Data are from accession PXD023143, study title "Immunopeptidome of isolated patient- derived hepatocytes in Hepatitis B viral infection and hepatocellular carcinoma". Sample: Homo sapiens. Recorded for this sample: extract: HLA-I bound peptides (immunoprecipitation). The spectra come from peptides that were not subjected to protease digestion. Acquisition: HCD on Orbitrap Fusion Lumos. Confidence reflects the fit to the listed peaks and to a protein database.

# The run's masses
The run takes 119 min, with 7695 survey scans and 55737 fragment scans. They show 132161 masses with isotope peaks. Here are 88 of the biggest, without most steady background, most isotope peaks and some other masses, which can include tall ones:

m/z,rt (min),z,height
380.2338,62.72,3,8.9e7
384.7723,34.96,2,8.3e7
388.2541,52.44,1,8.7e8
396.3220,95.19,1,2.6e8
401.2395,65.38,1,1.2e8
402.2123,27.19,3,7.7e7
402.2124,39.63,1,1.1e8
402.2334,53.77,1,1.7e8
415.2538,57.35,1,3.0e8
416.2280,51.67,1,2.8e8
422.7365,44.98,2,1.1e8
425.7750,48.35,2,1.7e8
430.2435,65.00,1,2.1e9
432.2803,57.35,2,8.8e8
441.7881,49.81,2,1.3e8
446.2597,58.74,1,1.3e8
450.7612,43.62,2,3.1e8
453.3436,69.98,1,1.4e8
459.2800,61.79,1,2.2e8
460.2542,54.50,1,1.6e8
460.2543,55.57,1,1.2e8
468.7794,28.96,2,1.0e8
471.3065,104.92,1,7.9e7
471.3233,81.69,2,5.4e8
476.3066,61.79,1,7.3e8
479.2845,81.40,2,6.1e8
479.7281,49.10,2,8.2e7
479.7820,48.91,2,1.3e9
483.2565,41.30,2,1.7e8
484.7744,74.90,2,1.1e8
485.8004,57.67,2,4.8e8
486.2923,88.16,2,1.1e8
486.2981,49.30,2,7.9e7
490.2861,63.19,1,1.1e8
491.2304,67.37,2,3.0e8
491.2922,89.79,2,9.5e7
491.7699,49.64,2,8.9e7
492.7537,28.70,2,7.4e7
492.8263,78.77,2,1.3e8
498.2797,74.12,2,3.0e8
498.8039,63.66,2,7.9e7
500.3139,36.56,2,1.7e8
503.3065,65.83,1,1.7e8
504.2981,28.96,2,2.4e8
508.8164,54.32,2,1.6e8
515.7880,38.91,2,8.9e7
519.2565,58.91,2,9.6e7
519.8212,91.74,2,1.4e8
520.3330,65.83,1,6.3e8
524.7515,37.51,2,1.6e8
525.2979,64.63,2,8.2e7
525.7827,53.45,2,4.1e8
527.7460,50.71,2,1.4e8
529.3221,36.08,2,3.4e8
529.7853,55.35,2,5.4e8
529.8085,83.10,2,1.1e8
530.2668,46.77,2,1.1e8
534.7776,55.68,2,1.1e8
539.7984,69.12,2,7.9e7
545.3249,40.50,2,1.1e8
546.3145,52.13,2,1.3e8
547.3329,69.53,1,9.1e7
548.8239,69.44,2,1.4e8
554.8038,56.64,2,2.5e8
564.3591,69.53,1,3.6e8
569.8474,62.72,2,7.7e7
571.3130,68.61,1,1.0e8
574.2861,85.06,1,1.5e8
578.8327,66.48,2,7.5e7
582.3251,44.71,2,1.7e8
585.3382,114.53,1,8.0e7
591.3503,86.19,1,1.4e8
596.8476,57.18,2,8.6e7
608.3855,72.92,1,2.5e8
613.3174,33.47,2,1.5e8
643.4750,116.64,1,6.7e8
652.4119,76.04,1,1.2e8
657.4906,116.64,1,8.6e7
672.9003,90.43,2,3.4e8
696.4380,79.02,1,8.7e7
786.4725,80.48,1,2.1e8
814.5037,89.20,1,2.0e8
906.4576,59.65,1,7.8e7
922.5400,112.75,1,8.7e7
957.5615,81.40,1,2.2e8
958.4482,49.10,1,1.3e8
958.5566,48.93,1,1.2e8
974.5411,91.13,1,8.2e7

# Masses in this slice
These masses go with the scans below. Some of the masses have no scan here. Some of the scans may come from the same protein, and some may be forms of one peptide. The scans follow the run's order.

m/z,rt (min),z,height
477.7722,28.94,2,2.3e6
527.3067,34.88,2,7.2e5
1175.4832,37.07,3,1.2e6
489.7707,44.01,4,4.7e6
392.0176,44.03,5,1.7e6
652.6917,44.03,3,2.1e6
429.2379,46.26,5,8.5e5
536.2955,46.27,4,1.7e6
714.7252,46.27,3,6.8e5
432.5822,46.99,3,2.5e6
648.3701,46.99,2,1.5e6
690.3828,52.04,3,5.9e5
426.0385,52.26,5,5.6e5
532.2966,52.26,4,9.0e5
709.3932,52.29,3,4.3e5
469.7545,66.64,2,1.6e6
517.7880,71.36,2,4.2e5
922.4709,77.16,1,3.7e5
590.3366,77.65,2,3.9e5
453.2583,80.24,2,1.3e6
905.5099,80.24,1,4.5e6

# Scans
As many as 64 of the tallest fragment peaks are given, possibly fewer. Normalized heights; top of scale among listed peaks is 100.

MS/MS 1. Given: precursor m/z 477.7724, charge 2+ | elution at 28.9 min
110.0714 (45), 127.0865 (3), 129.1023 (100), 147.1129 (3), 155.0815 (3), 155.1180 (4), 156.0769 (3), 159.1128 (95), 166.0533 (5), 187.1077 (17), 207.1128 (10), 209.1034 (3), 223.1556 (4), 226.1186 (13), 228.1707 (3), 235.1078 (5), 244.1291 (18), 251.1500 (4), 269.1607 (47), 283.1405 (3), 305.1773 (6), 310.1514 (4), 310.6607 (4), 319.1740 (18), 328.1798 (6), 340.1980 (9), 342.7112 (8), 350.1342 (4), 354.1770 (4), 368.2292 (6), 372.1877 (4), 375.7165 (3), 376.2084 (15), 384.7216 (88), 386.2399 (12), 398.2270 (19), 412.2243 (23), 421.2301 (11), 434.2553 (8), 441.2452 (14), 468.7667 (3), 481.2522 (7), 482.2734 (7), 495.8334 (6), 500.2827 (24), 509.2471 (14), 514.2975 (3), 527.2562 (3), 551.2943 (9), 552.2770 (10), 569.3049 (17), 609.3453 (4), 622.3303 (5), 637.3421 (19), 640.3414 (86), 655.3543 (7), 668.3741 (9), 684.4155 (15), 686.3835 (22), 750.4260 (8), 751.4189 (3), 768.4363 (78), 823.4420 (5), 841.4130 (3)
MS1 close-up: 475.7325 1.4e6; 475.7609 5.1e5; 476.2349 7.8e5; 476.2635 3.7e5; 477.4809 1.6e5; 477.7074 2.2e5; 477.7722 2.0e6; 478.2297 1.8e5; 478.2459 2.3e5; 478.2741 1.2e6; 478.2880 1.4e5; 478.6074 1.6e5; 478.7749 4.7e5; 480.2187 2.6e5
Peak identities: 269.16 y2 | 340.20 y3 | 441.25 y4 | 569.30 y5 | 640.34 y6 | 768.44 y7 | 384.72 y7(2+) | 434.26 y8(2+) | 187.11 b2 | 386.24 b4 | 514.30 b5 | 686.38 b7 | 823.44 b8 | 412.22 b8(2+) | 251.15 y2-H2O | 551.29 y5-H2O | 552.28 y5-NH3 | 622.33 y6-H2O | 750.43 y7-H2O | 375.72 y7-H2O(2+) | 376.21 y7-NH3(2+) | 368.23 b4-H2O | 668.37 b7-H2O | 159.11 a2 | 468.77 prec-H2O(2+) | 209.10 AH internal | 228.17 VK internal | 310.15 TAH internal | 372.19 AQTA internal | 110.07 imm(H)
Candidate: SVKAQTAHI
Est. probability: 99%

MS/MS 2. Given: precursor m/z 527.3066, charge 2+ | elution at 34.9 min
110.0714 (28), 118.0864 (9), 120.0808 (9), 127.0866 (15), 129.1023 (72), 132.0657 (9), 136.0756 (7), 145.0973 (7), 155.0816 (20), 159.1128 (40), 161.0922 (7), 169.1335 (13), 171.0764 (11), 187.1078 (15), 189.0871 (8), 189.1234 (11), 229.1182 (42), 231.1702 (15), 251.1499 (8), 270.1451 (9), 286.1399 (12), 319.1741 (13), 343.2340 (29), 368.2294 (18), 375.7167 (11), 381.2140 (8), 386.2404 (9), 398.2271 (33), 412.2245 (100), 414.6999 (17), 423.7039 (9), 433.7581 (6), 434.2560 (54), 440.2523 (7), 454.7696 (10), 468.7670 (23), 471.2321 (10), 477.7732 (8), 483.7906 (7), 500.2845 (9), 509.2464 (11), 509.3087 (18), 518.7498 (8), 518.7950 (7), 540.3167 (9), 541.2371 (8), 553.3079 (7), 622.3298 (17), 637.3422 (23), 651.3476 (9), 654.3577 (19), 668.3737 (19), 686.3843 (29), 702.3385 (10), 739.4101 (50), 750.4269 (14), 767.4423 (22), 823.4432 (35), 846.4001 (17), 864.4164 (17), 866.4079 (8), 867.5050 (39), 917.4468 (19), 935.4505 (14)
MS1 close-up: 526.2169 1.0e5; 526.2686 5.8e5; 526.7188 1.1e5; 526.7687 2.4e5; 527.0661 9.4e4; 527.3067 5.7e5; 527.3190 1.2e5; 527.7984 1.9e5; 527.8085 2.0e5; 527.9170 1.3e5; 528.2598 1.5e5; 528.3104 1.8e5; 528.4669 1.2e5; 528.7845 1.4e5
Relative to scan 1, the neutral mass is about 99.07 Da heavier. Shared peaks include scan 1's b2, b4, b7, b8 and b8(2+). Moved by the same mass: scan 1's y2 to 368.23 (y3 here), y4 to 540.32 (y5 here), y5 to 668.37 (y6 here), y6 to 739.41 (y7 here), y7 to 867.51 (y8 here).
Peak identities: 118.09 y1 | 231.17 y2 | 368.23 y3 | 540.32 y5 | 668.37 y6 | 739.41 y7 | 867.51 y8 | 434.26 y8(2+) | 483.79 y9(2+) | 187.11 b2 | 386.24 b4 | 686.38 b7 | 823.44 b8 | 412.22 b8(2+) | 468.77 b9(2+) | 651.35 y6-NH3 | 159.11 a2 | 518.80 prec-NH3(2+) | 251.15 HI internal | 110.07 imm(H)
Candidate: SVKAQTAHIV
Est. probability: 99%

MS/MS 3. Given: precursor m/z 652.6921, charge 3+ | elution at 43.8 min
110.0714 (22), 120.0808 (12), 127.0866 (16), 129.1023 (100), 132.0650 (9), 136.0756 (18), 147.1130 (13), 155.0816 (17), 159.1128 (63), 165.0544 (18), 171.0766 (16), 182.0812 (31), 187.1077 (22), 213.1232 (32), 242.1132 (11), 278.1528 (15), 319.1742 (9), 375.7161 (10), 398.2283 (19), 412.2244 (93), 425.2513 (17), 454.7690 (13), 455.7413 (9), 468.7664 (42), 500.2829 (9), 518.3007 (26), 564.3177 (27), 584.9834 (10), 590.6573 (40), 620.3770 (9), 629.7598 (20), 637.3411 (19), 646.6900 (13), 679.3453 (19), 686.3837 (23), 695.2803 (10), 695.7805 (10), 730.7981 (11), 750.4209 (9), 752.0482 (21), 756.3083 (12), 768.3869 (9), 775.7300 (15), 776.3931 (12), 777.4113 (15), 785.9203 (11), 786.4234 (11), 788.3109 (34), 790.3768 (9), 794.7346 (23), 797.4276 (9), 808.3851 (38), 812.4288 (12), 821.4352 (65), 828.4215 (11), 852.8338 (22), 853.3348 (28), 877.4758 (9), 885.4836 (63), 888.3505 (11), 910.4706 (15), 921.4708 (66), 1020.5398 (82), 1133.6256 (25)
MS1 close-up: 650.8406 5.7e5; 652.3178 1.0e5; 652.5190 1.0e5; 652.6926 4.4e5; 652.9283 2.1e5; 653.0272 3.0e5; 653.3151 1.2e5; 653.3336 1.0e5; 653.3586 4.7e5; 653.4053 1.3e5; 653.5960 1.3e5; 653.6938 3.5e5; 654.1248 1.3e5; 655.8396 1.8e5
Relative to scan 2, the neutral mass is about 902.46 Da heavier. The peaks in common include scan 2's b2, b7, b8(2+) and b9(2+). Moved by the same mass, divided by the ion's charge: that scan's y1 to 1020.54 (y9 here), y2 to 1133.63 (y10 here), y8(2+) to 885.48 (y16(2+) here).
Peak identities: 147.11 y1 | 278.15 y2 | 564.32 y5 | 679.35 y6 | 808.39 y7 | 921.47 y8 | 1020.54 y9 | 1133.63 y10 | 785.92 y14(2+) | 821.44 y15(2+) | 885.48 y16(2+) | 590.66 y16(3+) | 187.11 b2 | 686.38 b7 | 412.22 b8(2+) | 468.77 b9(2+) | 518.30 b10(2+) | 129.10 y1-H2O | 790.38 y7-H2O | 812.43 y15-H2O(2+) | 159.11 a2 | 646.69 prec-H2O(3+) | 110.07 imm(H) | 786.42 y14(2+) M+1
Candidate: SVKAQTAHIVLEDGTKMK
Est. probability: 99%

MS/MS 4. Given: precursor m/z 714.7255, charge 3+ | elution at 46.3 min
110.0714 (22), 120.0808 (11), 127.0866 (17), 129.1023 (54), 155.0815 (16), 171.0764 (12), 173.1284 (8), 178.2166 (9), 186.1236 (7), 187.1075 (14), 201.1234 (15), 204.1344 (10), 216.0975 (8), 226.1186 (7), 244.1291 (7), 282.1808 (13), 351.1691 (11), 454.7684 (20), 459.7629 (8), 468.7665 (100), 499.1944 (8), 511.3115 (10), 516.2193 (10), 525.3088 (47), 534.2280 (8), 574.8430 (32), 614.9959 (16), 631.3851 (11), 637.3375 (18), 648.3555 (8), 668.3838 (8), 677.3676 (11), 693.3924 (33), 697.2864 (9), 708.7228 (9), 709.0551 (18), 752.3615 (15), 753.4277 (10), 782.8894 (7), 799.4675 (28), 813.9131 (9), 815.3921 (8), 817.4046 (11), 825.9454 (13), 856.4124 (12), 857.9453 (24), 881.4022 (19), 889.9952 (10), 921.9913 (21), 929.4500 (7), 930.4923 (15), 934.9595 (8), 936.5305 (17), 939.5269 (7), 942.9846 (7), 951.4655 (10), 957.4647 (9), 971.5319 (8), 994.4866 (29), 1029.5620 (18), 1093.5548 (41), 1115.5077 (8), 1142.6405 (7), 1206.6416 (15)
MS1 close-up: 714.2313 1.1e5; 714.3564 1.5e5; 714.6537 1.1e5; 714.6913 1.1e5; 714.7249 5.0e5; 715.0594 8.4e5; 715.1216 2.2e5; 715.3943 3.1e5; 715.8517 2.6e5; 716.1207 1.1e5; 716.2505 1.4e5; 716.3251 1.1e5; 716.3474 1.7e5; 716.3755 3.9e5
Peak identities: 204.13 y2 | 351.17 y3 | 637.34 y6 | 752.36 y7 | 881.40 y8 | 994.49 y9 | 1093.55 y10 | 1206.64 y11 | 857.95 y16(2+) | 921.99 y17(2+) | 615.00 y17(3+) | 971.53 y18(2+) | 201.12 b2 | 799.47 b8 | 936.53 b9 | 468.77 b9(2+) | 525.31 b10(2+) | 574.84 b11(2+) | 631.39 b12(2+) | 186.12 y2-H2O | 187.11 y2-NH3 | 817.40 y8-CH4SO | 930.49 y9-CH4SO | 1029.56 y10-CH4SO | 1142.64 y11-CH4SO | 813.91 y15-NH3(2+) | 825.95 y16-CH4SO(2+) | 890.00 y17-CH4SO(2+) | 939.53 y18-CH4SO(2+) | 282.18 b3-H2O | 459.76 b9-H2O(2+) | 173.13 a2 | 693.39 prec-CH4SO(3+) | 708.72 prec-H2O(3+) | 709.06 prec-NH3(3+) | 110.07 imm(H)
Candidate: LSVKAQTAHIVLEDGTKM[Oxidation]KG
Est. probability: 99%

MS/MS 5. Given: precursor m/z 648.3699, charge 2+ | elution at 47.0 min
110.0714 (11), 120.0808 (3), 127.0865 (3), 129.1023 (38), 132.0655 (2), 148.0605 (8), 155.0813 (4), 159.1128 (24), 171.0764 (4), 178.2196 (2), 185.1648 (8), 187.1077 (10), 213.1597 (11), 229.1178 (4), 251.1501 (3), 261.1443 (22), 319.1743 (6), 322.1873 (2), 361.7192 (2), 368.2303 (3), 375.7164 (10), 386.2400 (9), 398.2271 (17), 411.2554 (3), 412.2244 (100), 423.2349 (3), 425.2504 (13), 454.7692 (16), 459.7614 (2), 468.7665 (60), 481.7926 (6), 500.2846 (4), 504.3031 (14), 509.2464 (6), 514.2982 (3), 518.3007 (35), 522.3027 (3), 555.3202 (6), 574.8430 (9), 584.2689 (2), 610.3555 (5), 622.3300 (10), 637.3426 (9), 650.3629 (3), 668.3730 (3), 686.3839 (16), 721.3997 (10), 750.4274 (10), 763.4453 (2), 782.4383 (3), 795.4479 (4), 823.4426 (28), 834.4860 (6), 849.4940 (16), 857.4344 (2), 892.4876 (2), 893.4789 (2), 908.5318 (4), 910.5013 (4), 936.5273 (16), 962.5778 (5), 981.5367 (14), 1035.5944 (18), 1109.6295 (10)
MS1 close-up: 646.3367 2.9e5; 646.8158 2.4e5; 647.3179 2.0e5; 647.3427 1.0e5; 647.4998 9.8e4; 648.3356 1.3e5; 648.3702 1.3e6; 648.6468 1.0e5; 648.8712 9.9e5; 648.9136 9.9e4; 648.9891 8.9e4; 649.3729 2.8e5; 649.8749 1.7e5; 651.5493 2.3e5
Against scan 2, this peptide measures about 242.13 Da heavier. Recurring here: that scan's b2, b4, b7, b8, b8(2+) and b9(2+). Shifted by that mass: that scan's y3 to 610.36 (y5 here), y5 to 782.44 (y7 here), y6 to 910.50 (y8 here), y7 to 981.54 (y9 here), y8 to 1109.63 (y10 here).
Peak identities: 148.06 y1 | 261.14 y2 | 610.36 y5 | 782.44 y7 | 910.50 y8 | 981.54 y9 | 1109.63 y10 | 555.32 y10(2+) | 187.11 b2 | 386.24 b4 | 514.30 b5 | 686.38 b7 | 823.44 b8 | 412.22 b8(2+) | 936.53 b9 | 468.77 b9(2+) | 1035.59 b10 | 518.30 b10(2+) | 574.84 b11(2+) | 892.49 y8-H2O | 893.48 y8-NH3 | 368.23 b4-H2O | 668.37 b7-H2O | 459.76 b9-H2O(2+) | 159.11 a2 | 795.45 a8 | 908.53 a9 | 185.16 IV-CO internal | 213.16 IV internal | 251.15 HI internal | 322.19 AHI internal | 423.23 TAHI internal | 110.07 imm(H)
Candidate: SVKAQTAHIVLE
Est. probability: 99%

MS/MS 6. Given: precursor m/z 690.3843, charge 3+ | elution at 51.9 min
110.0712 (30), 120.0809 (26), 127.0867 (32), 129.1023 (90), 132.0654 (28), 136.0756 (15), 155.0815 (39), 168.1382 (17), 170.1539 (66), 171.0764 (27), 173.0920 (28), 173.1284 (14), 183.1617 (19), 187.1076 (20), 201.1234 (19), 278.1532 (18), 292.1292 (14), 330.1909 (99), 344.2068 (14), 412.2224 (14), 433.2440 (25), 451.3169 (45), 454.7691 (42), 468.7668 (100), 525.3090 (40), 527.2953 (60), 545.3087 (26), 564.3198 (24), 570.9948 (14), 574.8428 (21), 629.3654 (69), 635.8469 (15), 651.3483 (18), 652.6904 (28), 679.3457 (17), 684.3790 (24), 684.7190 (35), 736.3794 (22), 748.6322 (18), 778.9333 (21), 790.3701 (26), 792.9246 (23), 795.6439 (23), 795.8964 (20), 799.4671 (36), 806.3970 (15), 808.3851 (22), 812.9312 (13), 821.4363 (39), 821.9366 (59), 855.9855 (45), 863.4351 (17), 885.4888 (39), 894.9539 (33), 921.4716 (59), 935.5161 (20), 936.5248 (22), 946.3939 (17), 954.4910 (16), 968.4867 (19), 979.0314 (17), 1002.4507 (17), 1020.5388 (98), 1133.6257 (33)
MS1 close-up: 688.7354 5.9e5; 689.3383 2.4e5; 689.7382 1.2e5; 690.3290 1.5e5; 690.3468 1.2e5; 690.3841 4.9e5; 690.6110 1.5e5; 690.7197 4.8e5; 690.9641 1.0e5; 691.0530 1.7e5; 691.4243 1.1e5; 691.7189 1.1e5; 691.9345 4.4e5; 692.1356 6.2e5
Relative to scan 3, the neutral mass is about 113.08 Da heavier. Shared peaks include that scan's y5, y6, y7, y8, y9, y10, y15(2+) and y16(2+). Moved by the same mass, divided by the ion's charge: scan 3's b7 to 799.47 (b8 here), b8(2+) to 468.77 (b9(2+) here), b9(2+) to 525.31 (b10(2+) here), b10(2+) to 574.84 (b11(2+) here).
Peak identities: 278.15 y2 | 564.32 y5 | 679.35 y6 | 808.39 y7 | 921.47 y8 | 1020.54 y9 | 1133.63 y10 | 635.85 y11(2+) | 821.44 y15(2+) | 885.49 y16(2+) | 652.69 y18(3+) | 201.12 b2 | 799.47 b8 | 936.52 b9 | 468.77 b9(2+) | 525.31 b10(2+) | 574.84 b11(2+) | 129.10 y1-H2O | 790.37 y7-H2O | 173.13 a2 | 684.38 prec-H2O(3+) | 110.07 imm(H) | 684.72 prec-H2O(3+) M+1 | 821.94 y15(2+) M+1
Candidate: LSVKAQTAHIVLEDGTKMK
Est. probability: 99%

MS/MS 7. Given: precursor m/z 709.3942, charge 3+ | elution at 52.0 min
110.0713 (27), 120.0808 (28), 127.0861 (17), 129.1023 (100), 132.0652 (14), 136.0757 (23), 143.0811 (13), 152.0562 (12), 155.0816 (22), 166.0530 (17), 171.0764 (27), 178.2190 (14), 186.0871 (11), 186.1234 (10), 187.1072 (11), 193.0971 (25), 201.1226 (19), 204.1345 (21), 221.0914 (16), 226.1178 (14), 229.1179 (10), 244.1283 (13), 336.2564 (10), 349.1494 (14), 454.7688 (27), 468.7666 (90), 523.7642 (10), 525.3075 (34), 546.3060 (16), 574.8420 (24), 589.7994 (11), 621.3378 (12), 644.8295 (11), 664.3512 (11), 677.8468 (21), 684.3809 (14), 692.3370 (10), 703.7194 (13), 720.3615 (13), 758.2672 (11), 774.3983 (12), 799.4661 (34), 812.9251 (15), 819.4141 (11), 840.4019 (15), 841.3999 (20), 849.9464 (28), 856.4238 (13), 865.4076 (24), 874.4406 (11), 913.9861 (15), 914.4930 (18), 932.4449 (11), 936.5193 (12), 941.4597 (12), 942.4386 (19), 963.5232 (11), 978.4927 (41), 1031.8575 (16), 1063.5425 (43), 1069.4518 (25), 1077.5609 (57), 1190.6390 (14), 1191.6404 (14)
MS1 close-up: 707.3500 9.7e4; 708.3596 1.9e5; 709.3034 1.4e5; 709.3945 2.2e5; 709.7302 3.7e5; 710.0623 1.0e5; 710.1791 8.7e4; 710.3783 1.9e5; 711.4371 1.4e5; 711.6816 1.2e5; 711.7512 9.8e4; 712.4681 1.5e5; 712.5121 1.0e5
Compared with scan 4, the neutral mass is about 15.99 Da lighter. The peaks in common include that scan's b2, b8, b9, b9(2+), b10(2+), b11(2+) and y2. Moved by the same mass: that scan's y6 to 621.34, y8 to 865.41, y9 to 978.49, y10 to 1077.56, y11 to 1190.64.
Peak identities: 204.13 y2 | 621.34 y6 | 865.41 y8 | 978.49 y9 | 1077.56 y10 | 1190.64 y11 | 664.35 y12(2+) | 849.95 y16(2+) | 913.99 y17(2+) | 963.52 y18(2+) | 201.12 b2 | 799.47 b8 | 936.52 b9 | 468.77 b9(2+) | 525.31 b10(2+) | 574.84 b11(2+) | 186.12 y2-H2O | 187.11 y2-NH3 | 546.31 y5-H2O | 703.72 prec-NH3(3+) | 110.07 imm(H) | 914.49 y17(2+) M+1 | 1191.64 y11 M+1
Candidate: LSVKAQTAHIVLEDGTKMKG
Est. probability: 99%

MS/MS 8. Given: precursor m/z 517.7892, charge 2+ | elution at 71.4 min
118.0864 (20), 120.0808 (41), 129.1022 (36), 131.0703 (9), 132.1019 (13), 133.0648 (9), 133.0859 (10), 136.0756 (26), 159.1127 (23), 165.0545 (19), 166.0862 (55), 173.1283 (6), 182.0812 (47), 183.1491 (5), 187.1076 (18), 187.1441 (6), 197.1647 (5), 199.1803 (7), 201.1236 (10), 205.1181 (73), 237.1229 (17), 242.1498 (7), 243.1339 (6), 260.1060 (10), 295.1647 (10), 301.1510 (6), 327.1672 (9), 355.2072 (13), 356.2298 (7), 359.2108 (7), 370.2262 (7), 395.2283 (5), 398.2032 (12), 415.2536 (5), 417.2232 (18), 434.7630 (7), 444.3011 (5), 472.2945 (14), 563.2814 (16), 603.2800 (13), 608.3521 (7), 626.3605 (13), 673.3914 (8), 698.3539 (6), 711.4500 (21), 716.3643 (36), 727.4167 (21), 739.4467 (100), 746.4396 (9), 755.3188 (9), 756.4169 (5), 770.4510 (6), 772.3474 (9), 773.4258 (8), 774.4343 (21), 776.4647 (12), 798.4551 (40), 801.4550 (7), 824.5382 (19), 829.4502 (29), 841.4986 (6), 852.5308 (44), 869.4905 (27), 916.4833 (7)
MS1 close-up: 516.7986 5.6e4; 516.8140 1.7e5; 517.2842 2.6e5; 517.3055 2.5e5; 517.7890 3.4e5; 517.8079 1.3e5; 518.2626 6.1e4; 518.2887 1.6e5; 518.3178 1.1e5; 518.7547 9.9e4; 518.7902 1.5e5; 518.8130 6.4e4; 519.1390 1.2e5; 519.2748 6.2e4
Peak identities: 166.09 y1 | 237.12 y2 | 563.28 y6 | 359.21 b3 | 472.29 b4 | 727.42 b7 | 798.46 b8 | 869.49 b9 | 355.21 b7-H2O(2+) | 444.30 a4 | 841.50 a9 | 301.15 TGAA internal | 327.17 PTGA internal | 398.20 PTGAA internal | 120.08 imm(F)
Candidate: KVMLPTGAAF
Est. probability: 99%

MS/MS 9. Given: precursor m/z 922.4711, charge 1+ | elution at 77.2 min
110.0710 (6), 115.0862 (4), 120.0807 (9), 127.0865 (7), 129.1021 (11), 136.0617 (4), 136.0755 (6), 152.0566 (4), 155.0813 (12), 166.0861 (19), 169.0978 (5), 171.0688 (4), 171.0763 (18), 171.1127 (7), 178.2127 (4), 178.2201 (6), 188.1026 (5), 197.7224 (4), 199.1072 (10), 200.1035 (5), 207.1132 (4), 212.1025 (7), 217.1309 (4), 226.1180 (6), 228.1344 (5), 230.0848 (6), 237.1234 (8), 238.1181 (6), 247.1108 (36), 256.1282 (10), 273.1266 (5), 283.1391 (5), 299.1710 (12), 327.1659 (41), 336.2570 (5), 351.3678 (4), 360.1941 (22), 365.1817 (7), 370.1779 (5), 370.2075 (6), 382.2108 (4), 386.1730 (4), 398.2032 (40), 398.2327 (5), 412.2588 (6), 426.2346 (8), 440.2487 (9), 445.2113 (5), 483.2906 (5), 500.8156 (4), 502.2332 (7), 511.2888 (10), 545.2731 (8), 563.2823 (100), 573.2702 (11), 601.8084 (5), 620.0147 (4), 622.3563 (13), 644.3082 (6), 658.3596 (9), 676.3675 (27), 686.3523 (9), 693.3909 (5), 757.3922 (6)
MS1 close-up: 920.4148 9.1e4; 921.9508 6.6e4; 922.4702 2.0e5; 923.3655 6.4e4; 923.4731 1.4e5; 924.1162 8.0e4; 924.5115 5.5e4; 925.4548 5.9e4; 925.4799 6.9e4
Against scan 8, the neutral mass is about 112.10 Da lighter. Shared peaks include that scan's y1, y2 and y6. Shifted by that mass: scan 8's b3 to 247.11 (b2 here), b4 to 360.19 (b3 here), b8 to 686.35 (b7 here), b9 to 757.39 (b8 here).
Peak identities: 166.09 y1 | 237.12 y2 | 365.18 y4 | 563.28 y6 | 676.37 y7 | 247.11 b2 | 360.19 b3 | 686.35 b7 | 757.39 b8 | 545.27 y6-H2O | 658.36 y7-H2O | 622.36 b7-CH4SO | 693.39 b8-CH4SO | 200.10 GAA internal | 238.12 PTG-H2O internal | 256.13 PTG internal | 327.17 PTGA internal | 398.20 PTGAA internal | 120.08 imm(F)
Candidate: VM[Oxidation]LPTGAAF
Est. probability: 99%

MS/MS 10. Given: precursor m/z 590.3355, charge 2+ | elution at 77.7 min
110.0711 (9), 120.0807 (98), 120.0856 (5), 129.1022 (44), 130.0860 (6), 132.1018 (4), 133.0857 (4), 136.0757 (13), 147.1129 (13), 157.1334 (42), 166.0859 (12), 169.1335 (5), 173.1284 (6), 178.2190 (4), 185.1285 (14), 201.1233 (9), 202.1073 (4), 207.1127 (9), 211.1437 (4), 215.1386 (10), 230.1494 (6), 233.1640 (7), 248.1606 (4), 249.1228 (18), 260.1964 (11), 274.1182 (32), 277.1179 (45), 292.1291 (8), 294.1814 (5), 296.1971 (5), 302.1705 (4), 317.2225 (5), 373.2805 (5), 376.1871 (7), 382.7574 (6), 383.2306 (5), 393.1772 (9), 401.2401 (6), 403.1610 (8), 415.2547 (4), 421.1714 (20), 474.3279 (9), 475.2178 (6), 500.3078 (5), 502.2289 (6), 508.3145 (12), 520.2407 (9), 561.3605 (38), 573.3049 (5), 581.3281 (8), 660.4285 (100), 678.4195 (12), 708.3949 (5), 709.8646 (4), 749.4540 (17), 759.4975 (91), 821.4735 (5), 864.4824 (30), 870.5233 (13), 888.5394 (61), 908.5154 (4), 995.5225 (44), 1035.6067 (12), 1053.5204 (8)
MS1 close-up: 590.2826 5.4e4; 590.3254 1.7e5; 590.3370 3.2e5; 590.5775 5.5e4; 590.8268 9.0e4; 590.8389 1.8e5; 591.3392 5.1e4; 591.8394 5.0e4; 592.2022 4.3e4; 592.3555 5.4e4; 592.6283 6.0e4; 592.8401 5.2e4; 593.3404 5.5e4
Peak identities: 147.11 y1 | 260.20 y2 | 373.28 y3 | 474.33 y4 | 561.36 y5 | 660.43 y6 | 759.50 y7 | 888.54 y8 | 1035.61 y9 | 292.13 b3 | 421.17 b4 | 520.24 b5 | 129.10 y1-H2O | 130.09 y1-NH3 | 870.52 y8-H2O | 274.12 b3-H2O | 403.16 b4-H2O | 502.23 b5-H2O | 393.18 a4 | 581.33 prec-H2O(2+) | 215.14 TL internal | 249.12 FE-CO internal | 277.12 FE internal | 302.17 STL internal | 376.19 FEV internal | 401.24 VSTL internal | 415.25 STLI internal | 120.08 imm(F)
Candidate: GSFEVVSTLIK
Est. probability: 99%

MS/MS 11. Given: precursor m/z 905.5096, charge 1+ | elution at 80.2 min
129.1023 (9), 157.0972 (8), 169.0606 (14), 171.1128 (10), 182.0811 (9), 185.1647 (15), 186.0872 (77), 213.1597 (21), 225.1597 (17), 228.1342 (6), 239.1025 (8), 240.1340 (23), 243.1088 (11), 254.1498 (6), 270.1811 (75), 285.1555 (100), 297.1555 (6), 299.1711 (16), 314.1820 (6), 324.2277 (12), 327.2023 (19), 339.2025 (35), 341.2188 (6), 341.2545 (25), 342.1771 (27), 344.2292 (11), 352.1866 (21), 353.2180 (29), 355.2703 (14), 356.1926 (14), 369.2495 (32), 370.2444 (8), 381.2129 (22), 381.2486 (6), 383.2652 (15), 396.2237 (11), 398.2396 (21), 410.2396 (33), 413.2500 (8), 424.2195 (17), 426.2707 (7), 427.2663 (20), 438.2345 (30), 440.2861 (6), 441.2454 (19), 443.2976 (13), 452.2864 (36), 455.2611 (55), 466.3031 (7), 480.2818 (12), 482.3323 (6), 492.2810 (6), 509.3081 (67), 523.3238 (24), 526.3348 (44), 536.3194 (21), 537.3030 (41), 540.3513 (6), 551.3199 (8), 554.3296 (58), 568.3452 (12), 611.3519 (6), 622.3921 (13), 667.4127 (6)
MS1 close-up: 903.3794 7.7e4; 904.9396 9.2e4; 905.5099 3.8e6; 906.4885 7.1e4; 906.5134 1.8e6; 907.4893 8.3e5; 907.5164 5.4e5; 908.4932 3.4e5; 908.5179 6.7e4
Peak identities: 182.08 y1 | 239.10 y2 | 352.19 y3 | 186.09 b2 | 285.16 b3 | 398.24 b4 | 455.26 b5 | 554.33 b6 | 667.41 b7 | 381.21 b4-NH3 | 438.23 b5-NH3 | 536.32 b6-H2O | 537.30 b6-NH3 | 370.24 a4 | 427.27 a5 | 526.33 a6 | 270.18 VLG internal | 327.20 GVIG internal | 341.22 QVL internal | 369.25 VLGV internal | 383.27 LGVI internal
Candidate: GQVLGVIGY
Est. probability: 99%

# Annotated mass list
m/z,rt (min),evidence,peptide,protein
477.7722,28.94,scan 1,SVKAQTAHI,CPS1
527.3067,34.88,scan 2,SVKAQTAHIV,CPS1
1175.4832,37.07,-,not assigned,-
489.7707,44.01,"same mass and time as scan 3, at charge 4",SVKAQTAHIVLEDGTKMK,CPS1
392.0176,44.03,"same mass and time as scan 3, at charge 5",SVKAQTAHIVLEDGTKMK,CPS1
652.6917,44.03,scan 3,SVKAQTAHIVLEDGTKMK,CPS1
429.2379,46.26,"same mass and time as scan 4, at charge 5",LSVKAQTAHIVLEDGTKM[Oxidation]KG,CPS1
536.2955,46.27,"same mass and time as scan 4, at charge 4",LSVKAQTAHIVLEDGTKM[Oxidation]KG,CPS1
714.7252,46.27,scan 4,LSVKAQTAHIVLEDGTKM[Oxidation]KG,CPS1
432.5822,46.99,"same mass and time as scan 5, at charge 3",SVKAQTAHIVLE,CPS1
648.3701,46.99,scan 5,SVKAQTAHIVLE,CPS1
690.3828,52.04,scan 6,LSVKAQTAHIVLEDGTKMK,CPS1
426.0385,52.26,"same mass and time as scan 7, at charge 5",LSVKAQTAHIVLEDGTKMKG,CPS1
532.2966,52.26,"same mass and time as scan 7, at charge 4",LSVKAQTAHIVLEDGTKMKG,CPS1
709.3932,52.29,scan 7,LSVKAQTAHIVLEDGTKMKG,CPS1
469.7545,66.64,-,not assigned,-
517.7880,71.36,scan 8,KVMLPTGAAF,CXXC5
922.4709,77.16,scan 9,VM[Oxidation]LPTGAAF,CXXC5
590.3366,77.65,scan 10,GSFEVVSTLIK,YIPF4
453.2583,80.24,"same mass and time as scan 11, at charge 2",GQVLGVIGY,YIPF4
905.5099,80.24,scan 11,GQVLGVIGY,YIPF4

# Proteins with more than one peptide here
- Scans 1, 2, 3, 4, 5, 6 and 7: 6 peptides of Carbamoyl-phosphate synthase [ammonia], mitochondrial (CPS1, P31327). These scans cover residues 39-58 of its 1500 residues.
- Scans 8 and 9: 2 peptides of CXXC-type zinc finger protein 5 (CXXC5, Q7LFL8). These scans cover residues 309-318 of its 322 residues.
- Scans 10 and 11: 2 peptides of Protein YIPF4 (YIPF4, Q9BSR8). These scans cover residues 165-173 and 189-199 of its 244 residues.